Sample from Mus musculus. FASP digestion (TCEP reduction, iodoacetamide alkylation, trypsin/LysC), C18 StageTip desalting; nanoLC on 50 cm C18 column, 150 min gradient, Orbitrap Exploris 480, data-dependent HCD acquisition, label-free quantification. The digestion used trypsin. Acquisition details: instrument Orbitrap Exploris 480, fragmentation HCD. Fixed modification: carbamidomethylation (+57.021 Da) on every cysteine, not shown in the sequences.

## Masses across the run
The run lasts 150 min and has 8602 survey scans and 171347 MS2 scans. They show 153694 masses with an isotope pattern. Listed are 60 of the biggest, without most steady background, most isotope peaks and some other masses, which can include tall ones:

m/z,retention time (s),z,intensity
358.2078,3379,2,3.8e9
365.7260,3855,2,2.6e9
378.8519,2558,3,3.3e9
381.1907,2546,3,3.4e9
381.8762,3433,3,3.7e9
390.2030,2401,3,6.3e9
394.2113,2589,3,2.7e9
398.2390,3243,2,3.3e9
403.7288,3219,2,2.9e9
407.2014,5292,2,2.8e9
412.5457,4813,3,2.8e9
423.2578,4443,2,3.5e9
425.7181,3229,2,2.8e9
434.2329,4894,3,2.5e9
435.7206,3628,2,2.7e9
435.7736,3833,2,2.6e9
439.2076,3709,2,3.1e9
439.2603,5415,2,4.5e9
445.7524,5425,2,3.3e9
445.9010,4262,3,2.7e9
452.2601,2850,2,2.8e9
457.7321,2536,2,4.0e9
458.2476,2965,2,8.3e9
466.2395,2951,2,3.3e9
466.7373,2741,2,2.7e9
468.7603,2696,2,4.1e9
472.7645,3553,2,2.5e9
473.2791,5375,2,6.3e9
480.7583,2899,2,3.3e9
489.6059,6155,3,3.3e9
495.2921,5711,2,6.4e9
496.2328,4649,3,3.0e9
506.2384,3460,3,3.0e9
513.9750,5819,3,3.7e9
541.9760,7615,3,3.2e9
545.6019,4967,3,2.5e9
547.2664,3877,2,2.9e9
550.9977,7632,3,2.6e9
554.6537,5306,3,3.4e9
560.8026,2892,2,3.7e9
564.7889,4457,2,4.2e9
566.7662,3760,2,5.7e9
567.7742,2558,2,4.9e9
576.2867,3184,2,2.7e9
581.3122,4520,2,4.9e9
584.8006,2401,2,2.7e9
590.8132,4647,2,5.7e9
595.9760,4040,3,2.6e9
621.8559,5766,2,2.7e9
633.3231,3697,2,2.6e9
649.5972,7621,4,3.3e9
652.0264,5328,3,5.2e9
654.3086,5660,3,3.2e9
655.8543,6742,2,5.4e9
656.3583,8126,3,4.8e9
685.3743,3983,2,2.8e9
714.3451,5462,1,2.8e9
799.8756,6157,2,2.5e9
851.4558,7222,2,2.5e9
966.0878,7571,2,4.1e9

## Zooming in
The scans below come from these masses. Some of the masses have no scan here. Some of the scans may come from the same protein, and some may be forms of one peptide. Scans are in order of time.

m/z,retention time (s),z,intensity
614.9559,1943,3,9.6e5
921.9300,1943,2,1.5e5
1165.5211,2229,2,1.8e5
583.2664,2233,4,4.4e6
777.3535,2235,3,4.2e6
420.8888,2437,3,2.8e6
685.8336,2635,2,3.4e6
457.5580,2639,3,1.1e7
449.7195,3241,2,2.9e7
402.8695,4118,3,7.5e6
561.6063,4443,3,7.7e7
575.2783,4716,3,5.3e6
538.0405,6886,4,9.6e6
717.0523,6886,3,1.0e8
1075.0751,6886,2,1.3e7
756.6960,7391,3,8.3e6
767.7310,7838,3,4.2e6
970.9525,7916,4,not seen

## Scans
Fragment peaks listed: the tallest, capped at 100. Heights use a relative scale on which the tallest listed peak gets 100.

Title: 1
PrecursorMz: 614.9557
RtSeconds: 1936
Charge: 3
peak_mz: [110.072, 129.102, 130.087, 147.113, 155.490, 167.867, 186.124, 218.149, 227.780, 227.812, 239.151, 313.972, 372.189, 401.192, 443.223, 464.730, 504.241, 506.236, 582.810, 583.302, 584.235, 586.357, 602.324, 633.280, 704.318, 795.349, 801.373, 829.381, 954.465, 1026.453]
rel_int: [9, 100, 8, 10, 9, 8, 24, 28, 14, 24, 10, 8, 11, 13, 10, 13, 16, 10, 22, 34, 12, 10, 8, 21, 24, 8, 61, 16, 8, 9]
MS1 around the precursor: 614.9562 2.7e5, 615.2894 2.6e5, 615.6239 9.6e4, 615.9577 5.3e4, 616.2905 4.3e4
First choice: GKADAGKDANNPAENGDAK (99%)
Assignments: 129.102 = y1-H2O; 801.373 = y8; 218.149 = y2; 704.318 = y7; 186.124 = b2; 633.280 = y6; 504.241 = y5; 829.381 = y17 2+; 401.192 = y8 2+; 464.730 = b10 2+; 584.235 = internal PAENGD; 372.189 = b4; 443.223 = b5; 147.113 = y1; 506.236 = y10-H2O 2+; 239.151 = b3-H2O; 130.087 = y1-NH3

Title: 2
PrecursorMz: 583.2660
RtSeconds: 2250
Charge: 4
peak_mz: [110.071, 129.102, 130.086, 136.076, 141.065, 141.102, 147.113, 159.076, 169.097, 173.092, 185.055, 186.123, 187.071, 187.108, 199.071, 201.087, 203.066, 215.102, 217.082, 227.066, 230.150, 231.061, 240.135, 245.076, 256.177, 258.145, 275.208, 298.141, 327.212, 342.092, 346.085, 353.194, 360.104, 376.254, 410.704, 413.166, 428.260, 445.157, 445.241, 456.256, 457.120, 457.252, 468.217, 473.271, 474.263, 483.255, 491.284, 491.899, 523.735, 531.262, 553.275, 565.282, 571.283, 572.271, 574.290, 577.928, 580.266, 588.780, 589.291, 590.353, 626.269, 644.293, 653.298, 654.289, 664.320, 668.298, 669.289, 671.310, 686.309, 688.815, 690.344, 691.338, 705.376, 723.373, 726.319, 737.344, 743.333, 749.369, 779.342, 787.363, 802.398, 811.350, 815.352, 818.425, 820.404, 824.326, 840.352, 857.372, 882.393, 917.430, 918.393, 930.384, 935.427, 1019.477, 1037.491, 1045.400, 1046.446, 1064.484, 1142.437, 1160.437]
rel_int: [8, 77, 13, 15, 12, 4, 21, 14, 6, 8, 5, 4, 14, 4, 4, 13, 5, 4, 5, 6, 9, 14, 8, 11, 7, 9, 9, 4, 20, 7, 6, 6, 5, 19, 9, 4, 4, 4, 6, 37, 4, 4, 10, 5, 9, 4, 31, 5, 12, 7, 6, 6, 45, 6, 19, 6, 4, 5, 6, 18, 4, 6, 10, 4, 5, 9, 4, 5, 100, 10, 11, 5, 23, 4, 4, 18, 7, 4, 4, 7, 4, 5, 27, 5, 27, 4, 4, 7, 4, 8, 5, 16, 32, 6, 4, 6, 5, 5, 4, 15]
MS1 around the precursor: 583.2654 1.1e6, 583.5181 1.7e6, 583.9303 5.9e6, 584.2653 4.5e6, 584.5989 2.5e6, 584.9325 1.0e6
First choice: ADAGKDANNPAEN[+0.9840]GDAKTDQAQK (98%)
Assignments: 129.102 = y1-H2O; 571.283 = y5-H2O; 456.256 = y4-H2O; 935.427 = y18-H2O 2+; 147.113 = y1; 737.344 = y14 2+; 159.076 = a2; 187.071 = b2; 130.086 = y1-NH3; 690.344 = y6; 688.815 = y13 2+; 653.298 = y12 2+; 258.145 = y2-NH3; 474.263 = y4; 743.333 = b8; 857.372 = b9; 531.262 = y10 2+; 589.291 = y5; 572.271 = y5-NH3; 445.241 = y8 2+; 644.293 = y12-H2O 2+; 818.425 = y7; 491.899 = y14 3+; 588.780 = y11 2+; 580.266 = y11-NH3 2+; 840.352 = b9-NH3; 413.166 = internal PAEN[+0.9840]; 298.141 = internal PAE; 626.269 = b13-H2O 2+

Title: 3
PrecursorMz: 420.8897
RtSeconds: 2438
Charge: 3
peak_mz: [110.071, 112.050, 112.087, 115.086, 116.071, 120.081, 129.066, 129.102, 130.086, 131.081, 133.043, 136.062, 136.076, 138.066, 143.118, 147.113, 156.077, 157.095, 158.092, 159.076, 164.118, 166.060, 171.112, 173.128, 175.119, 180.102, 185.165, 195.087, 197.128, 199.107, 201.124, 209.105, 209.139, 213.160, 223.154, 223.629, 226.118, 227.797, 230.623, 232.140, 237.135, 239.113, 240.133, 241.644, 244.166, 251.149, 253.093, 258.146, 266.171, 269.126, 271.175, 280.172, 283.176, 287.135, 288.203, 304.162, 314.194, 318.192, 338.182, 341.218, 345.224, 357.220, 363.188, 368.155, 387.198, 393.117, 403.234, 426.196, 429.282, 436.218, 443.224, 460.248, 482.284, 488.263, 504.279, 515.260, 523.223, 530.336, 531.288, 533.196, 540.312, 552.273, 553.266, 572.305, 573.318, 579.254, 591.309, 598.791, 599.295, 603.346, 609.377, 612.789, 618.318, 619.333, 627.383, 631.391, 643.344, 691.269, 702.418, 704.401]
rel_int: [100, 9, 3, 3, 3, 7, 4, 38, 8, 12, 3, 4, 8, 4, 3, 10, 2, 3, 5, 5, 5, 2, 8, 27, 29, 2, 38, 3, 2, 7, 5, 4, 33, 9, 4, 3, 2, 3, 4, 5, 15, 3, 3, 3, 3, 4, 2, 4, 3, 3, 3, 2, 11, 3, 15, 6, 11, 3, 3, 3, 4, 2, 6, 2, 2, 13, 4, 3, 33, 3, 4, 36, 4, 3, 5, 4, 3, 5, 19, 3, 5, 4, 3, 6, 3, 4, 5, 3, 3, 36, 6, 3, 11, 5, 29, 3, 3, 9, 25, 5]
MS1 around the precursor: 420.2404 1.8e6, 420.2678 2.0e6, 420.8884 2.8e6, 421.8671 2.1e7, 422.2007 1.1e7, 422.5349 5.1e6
First choice: SIKENASAGVER (99%)
Assignments: 460.248 = y4; 175.119 = y1; 173.128 = a2; 531.288 = y5; 618.318 = y6; 304.162 = y2; 572.305 = b5; 201.124 = b2; 158.092 = y1-NH3; 403.234 = y3; 443.224 = y4-NH3; 112.087 = imm. R-NH3; 287.135 = y2-NH3; 643.344 = b6

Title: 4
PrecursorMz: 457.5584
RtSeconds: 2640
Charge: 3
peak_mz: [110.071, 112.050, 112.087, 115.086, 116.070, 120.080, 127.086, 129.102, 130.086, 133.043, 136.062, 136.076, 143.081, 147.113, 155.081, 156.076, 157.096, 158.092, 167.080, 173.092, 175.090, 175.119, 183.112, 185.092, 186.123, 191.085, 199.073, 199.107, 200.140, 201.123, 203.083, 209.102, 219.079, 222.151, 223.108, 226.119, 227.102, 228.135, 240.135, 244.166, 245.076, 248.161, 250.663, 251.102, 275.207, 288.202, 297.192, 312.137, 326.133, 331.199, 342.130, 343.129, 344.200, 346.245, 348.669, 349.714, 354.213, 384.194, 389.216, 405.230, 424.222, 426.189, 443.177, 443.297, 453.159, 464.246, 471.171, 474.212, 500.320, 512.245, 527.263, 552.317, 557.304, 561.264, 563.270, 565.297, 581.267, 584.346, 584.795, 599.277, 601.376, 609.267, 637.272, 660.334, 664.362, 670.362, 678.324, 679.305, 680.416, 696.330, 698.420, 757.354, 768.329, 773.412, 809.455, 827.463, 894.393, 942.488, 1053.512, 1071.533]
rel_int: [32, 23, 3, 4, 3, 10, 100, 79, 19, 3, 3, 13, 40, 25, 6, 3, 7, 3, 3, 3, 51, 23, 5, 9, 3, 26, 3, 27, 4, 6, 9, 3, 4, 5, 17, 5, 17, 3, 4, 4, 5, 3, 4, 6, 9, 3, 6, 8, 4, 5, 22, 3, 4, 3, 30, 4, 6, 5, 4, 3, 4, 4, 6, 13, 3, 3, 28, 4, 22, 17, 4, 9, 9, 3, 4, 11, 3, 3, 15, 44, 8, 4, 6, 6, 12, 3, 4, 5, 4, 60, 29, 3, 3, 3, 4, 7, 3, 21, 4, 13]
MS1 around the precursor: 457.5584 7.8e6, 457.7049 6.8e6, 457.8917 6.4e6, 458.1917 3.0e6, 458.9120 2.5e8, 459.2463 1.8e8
First choice: AMPEDEPTGPAKK (99%)
Assignments: 129.102 = y1-H2O; 175.090 = a2; 698.420 = y7; 471.171 = internal PEDE; 147.113 = y1; 342.130 = internal PED; 500.320 = y5; 942.488 = y9; 130.086 = y1-NH3; 584.795 = y11 2+; 443.297 = y4; 1071.533 = y10; 552.317 = internal PTGPAK; 203.083 = b2; 275.207 = y2; 827.463 = y8; 443.177 = internal DEPT; 297.192 = internal PAK; 354.213 = internal GPAK; 226.119 = internal GPA; 222.151 = y4 2+; 349.714 = y7 2+; 809.455 = y8-H2O; 250.663 = y5 2+; 680.416 = y7-H2O; 1053.512 = y10-H2O; 424.222 = internal PTGPA; 527.263 = y10-H2O 2+; 584.346 = y6-NH3; 346.245 = y3; 405.230 = y8-H2O 2+

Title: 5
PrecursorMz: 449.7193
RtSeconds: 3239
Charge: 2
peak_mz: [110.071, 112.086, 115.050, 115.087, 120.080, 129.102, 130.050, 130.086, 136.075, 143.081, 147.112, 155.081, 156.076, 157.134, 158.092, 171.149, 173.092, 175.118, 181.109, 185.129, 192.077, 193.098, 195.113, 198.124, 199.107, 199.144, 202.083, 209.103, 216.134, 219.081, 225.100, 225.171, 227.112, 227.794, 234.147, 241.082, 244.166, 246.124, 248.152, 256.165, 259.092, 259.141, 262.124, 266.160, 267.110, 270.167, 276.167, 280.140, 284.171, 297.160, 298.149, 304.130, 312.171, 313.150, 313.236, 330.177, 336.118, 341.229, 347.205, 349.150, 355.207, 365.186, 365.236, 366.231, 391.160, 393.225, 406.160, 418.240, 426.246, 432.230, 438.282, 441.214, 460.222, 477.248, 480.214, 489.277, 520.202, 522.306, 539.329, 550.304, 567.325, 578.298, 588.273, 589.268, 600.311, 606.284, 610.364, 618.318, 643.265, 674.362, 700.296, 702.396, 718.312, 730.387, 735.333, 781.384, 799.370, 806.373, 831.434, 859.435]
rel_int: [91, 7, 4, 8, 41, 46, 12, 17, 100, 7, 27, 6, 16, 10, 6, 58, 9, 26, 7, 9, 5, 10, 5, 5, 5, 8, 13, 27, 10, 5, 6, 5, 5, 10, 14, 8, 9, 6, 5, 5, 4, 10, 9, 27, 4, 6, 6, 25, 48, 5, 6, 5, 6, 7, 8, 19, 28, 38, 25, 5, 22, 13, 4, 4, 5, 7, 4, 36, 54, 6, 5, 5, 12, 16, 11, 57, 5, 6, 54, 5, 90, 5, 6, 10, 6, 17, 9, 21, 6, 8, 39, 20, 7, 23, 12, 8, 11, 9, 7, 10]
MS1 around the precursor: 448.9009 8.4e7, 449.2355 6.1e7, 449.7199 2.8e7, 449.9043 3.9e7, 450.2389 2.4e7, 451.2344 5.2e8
First choice: VVGYDMSK (99%)
Assignments: 136.075 = imm. Y; 171.149 = a2; 129.102 = y1-H2O; 700.296 = y6; 147.112 = y1; 130.086 = y1-NH3; 234.147 = y2; 365.186 = y3; 799.370 = y7; 480.214 = y4; 216.134 = y2-H2O; 199.144 = b2; 643.265 = y5; 441.214 = p-NH3 2+; 256.165 = b3
Another precursor seems to contribute: RLAPEYEAAATR (3+, m/z 449.90): 175.118 = y1; 276.167 = y2; 341.229 = b3; 347.205 = y3; 418.240 = y4; 438.282 = b4; 489.277 = y5; 567.325 = b5; 618.318 = y6; 730.387 = b6; 781.384 = y7; 859.435 = b7

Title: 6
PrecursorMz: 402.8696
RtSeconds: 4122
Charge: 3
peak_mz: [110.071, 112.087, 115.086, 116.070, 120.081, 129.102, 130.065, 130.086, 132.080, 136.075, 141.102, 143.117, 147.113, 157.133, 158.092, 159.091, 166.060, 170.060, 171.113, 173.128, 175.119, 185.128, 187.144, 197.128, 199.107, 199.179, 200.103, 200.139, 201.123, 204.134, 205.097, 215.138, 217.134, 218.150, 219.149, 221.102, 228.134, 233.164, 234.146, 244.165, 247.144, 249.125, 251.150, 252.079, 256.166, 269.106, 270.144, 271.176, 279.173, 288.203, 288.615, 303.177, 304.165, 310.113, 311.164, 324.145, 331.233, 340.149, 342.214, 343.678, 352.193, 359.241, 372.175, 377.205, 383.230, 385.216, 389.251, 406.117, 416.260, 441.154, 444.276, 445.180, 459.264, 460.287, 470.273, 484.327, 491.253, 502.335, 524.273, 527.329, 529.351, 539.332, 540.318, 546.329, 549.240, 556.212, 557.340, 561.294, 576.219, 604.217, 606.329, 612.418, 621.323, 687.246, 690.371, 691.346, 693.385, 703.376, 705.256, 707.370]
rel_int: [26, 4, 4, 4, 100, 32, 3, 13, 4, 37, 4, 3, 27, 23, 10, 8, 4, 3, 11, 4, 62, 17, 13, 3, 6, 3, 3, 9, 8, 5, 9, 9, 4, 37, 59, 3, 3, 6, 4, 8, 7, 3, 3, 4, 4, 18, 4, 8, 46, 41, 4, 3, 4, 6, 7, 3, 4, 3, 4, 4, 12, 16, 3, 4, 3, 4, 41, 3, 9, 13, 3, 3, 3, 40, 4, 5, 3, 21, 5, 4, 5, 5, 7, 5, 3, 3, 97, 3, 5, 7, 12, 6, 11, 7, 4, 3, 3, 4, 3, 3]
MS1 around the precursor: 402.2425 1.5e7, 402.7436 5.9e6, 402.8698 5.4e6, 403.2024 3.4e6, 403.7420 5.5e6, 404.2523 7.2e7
First choice: MHGDYTLTLR (99%)
Assignments: 175.119 = y1; 288.203 = y2; 389.251 = y3; 136.075 = imm. Y; 110.071 = imm. H; 502.335 = y4; 269.106 = b2; 441.154 = b4; 158.092 = y1-NH3; 271.176 = y2-NH3; 604.217 = b5; 310.113 = internal HGD; 576.219 = a5; 484.327 = y4-H2O; 112.087 = imm. R-NH3

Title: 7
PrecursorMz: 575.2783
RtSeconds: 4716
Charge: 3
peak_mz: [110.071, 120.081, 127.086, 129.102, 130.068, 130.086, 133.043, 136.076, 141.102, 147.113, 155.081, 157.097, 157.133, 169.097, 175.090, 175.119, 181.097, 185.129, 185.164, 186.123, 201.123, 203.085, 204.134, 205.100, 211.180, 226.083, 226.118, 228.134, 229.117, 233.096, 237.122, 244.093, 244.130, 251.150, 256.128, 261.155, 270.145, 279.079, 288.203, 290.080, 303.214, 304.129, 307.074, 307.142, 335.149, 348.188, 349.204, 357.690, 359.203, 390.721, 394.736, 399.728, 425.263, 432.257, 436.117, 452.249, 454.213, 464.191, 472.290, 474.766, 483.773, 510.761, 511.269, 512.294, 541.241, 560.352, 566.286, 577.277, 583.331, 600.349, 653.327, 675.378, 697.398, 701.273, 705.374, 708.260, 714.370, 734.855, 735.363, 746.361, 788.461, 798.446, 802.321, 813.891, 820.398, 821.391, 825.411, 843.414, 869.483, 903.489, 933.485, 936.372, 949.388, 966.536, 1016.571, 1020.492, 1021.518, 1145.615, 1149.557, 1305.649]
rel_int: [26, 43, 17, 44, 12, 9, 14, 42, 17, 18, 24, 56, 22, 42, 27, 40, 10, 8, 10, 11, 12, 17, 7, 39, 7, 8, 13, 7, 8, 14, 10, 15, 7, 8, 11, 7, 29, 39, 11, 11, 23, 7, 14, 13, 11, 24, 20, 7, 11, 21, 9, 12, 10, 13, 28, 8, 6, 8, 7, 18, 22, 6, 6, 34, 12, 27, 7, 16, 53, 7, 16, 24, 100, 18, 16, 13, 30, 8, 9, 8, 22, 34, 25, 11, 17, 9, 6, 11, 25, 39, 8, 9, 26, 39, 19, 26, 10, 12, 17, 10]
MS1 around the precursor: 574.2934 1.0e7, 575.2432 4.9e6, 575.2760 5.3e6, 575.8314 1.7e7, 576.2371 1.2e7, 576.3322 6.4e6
First choice: PGTYCEIDLDKEKR (90%)
Assignments: 136.076 = imm. Y; 175.119 = y1; 903.489 = y7; 560.352 = y4; 675.378 = y5; 155.081 = b2; 303.214 = y2; 788.461 = y6; 1016.571 = y8; 127.086 = a2; 653.327 = y10 2+; 133.043 = imm. C(cam); 432.257 = y3; 708.260 = b6; 1145.615 = y9; 813.891 = y13 2+; 256.128 = b3; 1305.649 = y10; 394.736 = y6 2+; 936.372 = b8; 735.363 = y11 2+ iso1; 734.855 = y11 2+; 452.249 = y7 2+; 228.134 = a3
Another precursor seems to contribute: ALPATPQLPSR (2+, m/z 575.83): 185.129 = b2; 359.203 = y3; 472.290 = y4; 600.349 = y5; 697.398 = y6; 798.446 = y7; 869.483 = y8; 966.536 = y9

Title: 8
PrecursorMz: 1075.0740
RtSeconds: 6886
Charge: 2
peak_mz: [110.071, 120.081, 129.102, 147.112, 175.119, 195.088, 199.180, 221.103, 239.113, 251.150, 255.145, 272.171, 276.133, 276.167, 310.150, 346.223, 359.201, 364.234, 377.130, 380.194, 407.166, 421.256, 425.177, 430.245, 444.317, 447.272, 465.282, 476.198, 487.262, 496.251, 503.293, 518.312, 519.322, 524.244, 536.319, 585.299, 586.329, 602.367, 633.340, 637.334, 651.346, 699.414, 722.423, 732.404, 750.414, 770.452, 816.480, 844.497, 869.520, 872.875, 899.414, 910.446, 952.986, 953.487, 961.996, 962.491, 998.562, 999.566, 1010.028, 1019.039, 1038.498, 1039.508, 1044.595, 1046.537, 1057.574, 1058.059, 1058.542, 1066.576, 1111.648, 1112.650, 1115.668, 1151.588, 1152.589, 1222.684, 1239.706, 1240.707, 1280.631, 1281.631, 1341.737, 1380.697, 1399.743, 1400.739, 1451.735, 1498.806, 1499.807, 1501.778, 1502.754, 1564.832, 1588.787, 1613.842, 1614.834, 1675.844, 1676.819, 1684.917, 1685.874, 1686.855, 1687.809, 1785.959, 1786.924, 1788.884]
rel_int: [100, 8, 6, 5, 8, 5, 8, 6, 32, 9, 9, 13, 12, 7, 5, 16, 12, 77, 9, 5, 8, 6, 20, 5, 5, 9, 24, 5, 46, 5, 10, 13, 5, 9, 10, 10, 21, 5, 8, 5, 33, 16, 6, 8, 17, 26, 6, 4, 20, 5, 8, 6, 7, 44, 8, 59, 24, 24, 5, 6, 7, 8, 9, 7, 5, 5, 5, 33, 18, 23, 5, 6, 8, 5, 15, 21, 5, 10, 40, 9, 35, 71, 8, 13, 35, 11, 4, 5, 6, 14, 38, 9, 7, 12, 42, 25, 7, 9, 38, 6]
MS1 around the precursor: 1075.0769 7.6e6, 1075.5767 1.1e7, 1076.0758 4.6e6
First choice: LLHTADVCQLEVALVGASPR (99%)
Assignments: 110.071 = imm. H; 364.234 = b3; 487.262 = y5; 953.487 = y18-NH3 2+; 1399.743 = y13; 651.346 = b6; 239.113 = internal HT; 770.452 = y8; 999.566 = y10 iso1; 998.562 = y10; 465.282 = b4; 1112.650 = y11 iso1; 1240.707 = y12 iso1; 586.329 = y6; 869.520 = y9; 425.177 = internal HTAD; 1111.648 = y11; 750.414 = b7; 699.414 = y7; 346.223 = b3-H2O; 1239.706 = y12; 1613.842 = y15; 518.312 = b5-H2O; 1498.806 = y14; 272.171 = y2; 359.201 = y3; 536.319 = b5; 447.272 = b4-H2O; 255.145 = y2-NH3; 251.150 = internal LH; 1039.508 = b9 iso1; 175.119 = y1; 961.996 = y18 2+; 633.340 = b6-H2O; 1152.589 = b10 iso1; 732.404 = b7-H2O; 199.180 = a2; 1038.498 = b9; 952.986 = y18-H2O 2+; 221.103 = internal HT-H2O; 910.446 = b8; 1151.588 = b10; 722.423 = a7; 1222.684 = y12-NH3; 1280.631 = b11; 430.245 = y4; 1010.028 = y19-NH3 2+; 310.150 = internal HTA

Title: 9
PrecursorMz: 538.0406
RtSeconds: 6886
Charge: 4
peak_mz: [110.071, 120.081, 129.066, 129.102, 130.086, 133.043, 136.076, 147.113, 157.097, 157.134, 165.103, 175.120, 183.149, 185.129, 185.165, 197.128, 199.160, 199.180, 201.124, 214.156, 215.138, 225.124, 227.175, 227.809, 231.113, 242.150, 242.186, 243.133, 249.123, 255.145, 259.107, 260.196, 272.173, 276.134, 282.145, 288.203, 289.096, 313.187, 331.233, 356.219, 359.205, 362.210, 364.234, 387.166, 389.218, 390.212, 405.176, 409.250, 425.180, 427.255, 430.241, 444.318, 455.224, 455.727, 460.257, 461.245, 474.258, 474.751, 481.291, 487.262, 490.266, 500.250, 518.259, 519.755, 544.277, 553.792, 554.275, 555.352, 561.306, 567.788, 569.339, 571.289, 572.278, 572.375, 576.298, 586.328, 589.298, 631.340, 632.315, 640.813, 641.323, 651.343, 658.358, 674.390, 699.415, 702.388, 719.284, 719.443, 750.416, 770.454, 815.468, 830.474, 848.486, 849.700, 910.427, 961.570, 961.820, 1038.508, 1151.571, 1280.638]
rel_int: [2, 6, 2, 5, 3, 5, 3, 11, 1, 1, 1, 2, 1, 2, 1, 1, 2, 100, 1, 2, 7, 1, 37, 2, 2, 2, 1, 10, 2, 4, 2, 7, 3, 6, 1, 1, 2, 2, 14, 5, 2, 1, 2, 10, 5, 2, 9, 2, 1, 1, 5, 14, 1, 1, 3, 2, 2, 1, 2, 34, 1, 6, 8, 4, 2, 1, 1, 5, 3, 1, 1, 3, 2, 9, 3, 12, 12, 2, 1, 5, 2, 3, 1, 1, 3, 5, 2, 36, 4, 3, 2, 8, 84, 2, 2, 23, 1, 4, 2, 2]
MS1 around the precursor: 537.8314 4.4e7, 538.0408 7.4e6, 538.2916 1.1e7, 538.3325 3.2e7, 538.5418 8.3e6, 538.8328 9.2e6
Same neutral mass as scan 8, in a different charge state and at about the same time. Recurring here: scan 8's y1, y2, y3, y4, y5, y6, y7 and y8.
First choice: LLHTADVCQLEVALVGASPR (99%)
Assignments: 199.180 = a2; 227.175 = b2; 487.262 = y5; 586.328 = y6; 640.813 = b11 2+; 133.043 = imm. C(cam); 430.241 = y4; 750.416 = b7; 519.755 = b9 2+; 255.145 = y2-NH3; 1038.508 = b9; 272.173 = y2; 651.343 = b6; 576.298 = b10 2+; 699.415 = y7; 770.454 = y8; 110.071 = imm. H; 359.205 = y3; 175.120 = y1; 1280.638 = b11; 364.234 = b3; 455.727 = b8 2+; 632.315 = b11-NH3 2+; 567.788 = b10-NH3 2+; 425.180 = internal HTAD
Another precursor seems to contribute: LLEFQLALK (2+, m/z 537.83): 147.113 = y1; 260.196 = y2; 331.233 = y3; 356.219 = b3; 444.318 = y4; 572.375 = y5; 719.443 = y6; 815.468 = b7; 848.486 = y7; 961.570 = y8

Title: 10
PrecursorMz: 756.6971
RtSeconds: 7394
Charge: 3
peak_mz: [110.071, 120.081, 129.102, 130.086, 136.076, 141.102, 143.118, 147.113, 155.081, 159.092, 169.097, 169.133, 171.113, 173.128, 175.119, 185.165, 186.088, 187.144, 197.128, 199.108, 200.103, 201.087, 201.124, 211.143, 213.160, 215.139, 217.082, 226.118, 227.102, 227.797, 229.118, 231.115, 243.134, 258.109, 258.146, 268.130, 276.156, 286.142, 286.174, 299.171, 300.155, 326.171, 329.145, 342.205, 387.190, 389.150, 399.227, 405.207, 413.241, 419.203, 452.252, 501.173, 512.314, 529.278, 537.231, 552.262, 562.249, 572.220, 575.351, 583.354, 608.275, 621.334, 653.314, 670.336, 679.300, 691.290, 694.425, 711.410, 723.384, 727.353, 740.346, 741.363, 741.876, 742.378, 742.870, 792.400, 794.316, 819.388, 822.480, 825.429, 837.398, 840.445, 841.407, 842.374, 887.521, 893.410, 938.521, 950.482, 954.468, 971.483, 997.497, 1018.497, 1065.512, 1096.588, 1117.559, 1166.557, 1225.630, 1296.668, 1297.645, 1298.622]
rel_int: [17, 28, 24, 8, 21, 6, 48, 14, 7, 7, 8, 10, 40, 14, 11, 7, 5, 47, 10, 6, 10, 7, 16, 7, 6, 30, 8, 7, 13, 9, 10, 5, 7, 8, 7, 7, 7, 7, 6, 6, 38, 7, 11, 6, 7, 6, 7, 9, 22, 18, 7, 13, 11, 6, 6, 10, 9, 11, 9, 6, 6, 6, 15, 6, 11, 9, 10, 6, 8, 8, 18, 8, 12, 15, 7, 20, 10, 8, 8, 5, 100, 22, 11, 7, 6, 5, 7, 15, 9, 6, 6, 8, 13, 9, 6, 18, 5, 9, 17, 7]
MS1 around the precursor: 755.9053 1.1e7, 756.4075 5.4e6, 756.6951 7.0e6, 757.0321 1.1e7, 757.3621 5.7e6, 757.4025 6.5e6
First choice: AVEIVAQEMMTDLPSTFEEK (99%)
Assignments: 837.398 = y7; 143.118 = a2; 171.113 = b2; 300.155 = b3; 215.139 = internal EI-CO; 120.081 = imm. F; 129.102 = y1-H2O; 413.241 = b4; 840.445 = b8; 740.346 = y6; 419.203 = y7 2+; 1166.557 = y10; 201.124 = internal VE-CO; 653.314 = y5; 950.482 = y8; 147.113 = y1; 1065.512 = y9; 329.145 = internal AQE; 200.103 = internal AQ; 229.118 = internal VE; 552.262 = y4; 562.249 = internal PSTFE; 954.468 = b9-NH3; 691.290 = internal PSTFEE; 217.082 = internal TD; 130.086 = y1-NH3; 258.109 = internal QE; 819.388 = y7-H2O; 258.146 = y2-H2O; 326.171 = internal DLP; 387.190 = y3-H2O; 399.227 = internal LPST; 268.130 = internal PST-H2O; 243.134 = internal EI; 211.143 = internal LP; 276.156 = y2; 286.142 = internal PST; 185.165 = internal IV-CO; 342.205 = internal VEI; 299.171 = internal VAQ; 971.483 = b9; 389.150 = internal QEM; 711.410 = b7; 213.160 = internal IV

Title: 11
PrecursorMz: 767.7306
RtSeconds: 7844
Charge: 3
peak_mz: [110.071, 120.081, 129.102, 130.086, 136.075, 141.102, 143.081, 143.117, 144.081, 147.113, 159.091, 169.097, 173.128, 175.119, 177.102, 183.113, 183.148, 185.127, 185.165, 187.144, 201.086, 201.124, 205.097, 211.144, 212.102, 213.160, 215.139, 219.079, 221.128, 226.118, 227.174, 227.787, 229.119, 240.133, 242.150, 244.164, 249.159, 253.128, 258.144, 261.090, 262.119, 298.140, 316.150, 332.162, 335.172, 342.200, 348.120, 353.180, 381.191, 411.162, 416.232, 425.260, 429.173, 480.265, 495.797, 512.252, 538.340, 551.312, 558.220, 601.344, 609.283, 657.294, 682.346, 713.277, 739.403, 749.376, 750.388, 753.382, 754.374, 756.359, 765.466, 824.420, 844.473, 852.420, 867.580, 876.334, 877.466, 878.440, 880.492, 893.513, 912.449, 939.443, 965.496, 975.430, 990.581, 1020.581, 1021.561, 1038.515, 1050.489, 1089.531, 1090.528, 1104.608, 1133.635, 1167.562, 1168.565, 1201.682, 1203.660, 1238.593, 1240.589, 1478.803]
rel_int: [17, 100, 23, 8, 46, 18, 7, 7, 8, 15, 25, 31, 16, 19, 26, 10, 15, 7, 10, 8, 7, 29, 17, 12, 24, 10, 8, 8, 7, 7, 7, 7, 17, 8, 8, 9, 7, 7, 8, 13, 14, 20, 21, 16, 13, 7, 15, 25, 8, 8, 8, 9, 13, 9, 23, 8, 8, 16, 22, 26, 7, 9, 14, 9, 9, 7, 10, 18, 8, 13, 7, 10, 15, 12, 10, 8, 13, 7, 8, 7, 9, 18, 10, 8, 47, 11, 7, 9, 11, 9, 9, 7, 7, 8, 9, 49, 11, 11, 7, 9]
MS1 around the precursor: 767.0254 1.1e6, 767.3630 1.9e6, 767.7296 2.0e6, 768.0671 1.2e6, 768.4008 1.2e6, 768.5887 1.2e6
First choice: [-17.0265]-QVSMEVISGWPNPQNLLHIR (99%)
Assignments: 1201.682 = y10; 990.581 = y8; 601.344 = y10 2+; 159.091 = imm. W; 495.797 = y8 2+; 558.220 = b5; 298.140 = b3; 175.119 = y1; 110.071 = imm. H; 348.120 = internal SME; 429.173 = b4; 183.113 = a2; 425.260 = y3; 657.294 = b6; 258.144 = internal ISG; 240.133 = internal ISG-H2O; 411.162 = b4-H2O; 538.340 = y4; 1104.608 = y9; 765.466 = y6; 342.200 = internal EVI

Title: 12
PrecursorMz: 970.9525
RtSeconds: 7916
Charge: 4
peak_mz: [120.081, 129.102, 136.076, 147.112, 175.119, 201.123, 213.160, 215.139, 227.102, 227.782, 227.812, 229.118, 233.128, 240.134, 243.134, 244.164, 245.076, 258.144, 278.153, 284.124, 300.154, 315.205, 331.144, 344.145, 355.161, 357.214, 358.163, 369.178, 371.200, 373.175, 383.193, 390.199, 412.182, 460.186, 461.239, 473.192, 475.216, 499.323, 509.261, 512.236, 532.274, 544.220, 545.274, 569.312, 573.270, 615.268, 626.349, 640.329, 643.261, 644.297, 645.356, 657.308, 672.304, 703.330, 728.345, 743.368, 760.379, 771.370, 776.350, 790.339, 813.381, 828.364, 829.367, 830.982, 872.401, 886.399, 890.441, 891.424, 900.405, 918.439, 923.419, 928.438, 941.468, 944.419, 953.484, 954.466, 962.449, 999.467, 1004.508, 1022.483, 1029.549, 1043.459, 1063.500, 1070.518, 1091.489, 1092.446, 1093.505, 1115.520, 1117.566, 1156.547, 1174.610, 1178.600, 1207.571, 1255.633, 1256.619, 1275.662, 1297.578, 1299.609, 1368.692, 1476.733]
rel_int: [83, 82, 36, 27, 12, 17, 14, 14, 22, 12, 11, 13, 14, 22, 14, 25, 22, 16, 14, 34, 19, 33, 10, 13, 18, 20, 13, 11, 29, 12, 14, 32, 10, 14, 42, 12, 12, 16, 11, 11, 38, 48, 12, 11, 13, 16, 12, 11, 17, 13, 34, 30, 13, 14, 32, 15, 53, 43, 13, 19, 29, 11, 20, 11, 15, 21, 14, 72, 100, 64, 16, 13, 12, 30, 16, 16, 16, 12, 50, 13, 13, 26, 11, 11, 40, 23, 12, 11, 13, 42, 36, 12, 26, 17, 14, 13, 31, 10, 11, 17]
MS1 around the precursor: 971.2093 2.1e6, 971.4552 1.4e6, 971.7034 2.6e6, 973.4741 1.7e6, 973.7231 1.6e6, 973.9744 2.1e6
First choice: [+42.0106]-MKPAVDEMFPEGAGPYVDLDEAGGSTGLLMDLAANEK (85%); or MK[+42.0106]PAVDEMFPEGAGPYVDLDEAGGSTGLLMDLAANEK (5%)
Too few site-determining ions to place the modification firmly.
Assignments for the leading candidate: 120.081 = imm. F; 129.102 = y1-H2O; 891.424 = y8; 760.379 = y7; 1004.508 = y9; 461.239 = y4; 1091.489 = b9; 532.274 = y5; 136.076 = imm. Y; 1174.610 = y11; 284.124 = internal PEG; 645.356 = y6; 390.199 = y3; 944.419 = b8; 813.381 = b7; 147.112 = y1; 300.154 = internal DLA; 355.161 = internal PEGA; 1476.733 = y15; 258.144 = y2-H2O; 383.193 = internal PAVD; 703.330 = internal PYVDLD; 358.163 = internal LDE; 1275.662 = y12; 344.145 = internal VDE; 475.216 = internal PYVD; 373.175 = y3-NH3; 569.312 = b5; 512.236 = internal PAVDE; 1063.500 = a9; 412.182 = internal PEGAG

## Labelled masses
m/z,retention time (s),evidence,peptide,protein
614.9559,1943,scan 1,GKADAGKDANNPAENGDAK,Hmgn2
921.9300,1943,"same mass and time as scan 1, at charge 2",GKADAGKDANNPAENGDAK,Hmgn2
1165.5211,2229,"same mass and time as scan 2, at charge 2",ADAGKDANNPAEN[+0.9840]GDAKTDQAQK,Hmgn2
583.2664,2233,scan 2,ADAGKDANNPAEN[+0.9840]GDAKTDQAQK,Hmgn2
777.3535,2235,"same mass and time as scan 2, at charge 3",ADAGKDANNPAEN[+0.9840]GDAKTDQAQK,Hmgn2
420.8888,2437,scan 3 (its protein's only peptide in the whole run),SIKENASAGVER,Rab13 (rests on one peptide)
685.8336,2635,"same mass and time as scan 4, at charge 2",AMPEDEPTGPAKK,Ddx27
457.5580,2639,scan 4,AMPEDEPTGPAKK,Ddx27
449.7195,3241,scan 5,VVGYDMSK,Scp2
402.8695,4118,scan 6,MHGDYTLTLR,Pik3r1
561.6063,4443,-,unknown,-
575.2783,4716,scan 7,PGTYCEIDLDKEKR,Tm9sf3
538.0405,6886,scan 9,LLHTADVCQLEVALVGASPR,Glmp
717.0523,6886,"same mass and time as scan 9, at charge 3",LLHTADVCQLEVALVGASPR,Glmp
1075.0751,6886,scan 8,LLHTADVCQLEVALVGASPR,Glmp
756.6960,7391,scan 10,AVEIVAQEMMTDLPSTFEEK,Scp2
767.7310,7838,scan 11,[-17.0265]-QVSMEVISGWPNPQNLLHIR,Glmp
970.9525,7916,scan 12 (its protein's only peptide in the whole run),[+42.0106]-MKPAVDEMFPEGAGPYVDLDEAGGSTGLLMDLAANEK (site uncertain),Cops9 (rests on one peptide)

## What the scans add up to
- Scans 1 and 2: 2 peptides of Non-histone chromosomal protein HMG-17 (Hmgn2, P09602). These scans cover residues 58-82 of its 90 residues.
- Scans 5 and 10: 2 peptides of Sterol carrier protein 2 (Scp2, P32020). These scans cover residues 251-270 and 275-282 of its 547 residues.
- Scans 8, 9 and 11: 2 peptides of Glycosylated lysosomal membrane protein (Glmp, Q9JHJ3). These scans cover residues 40-59 and 207-226 of its 404 residues.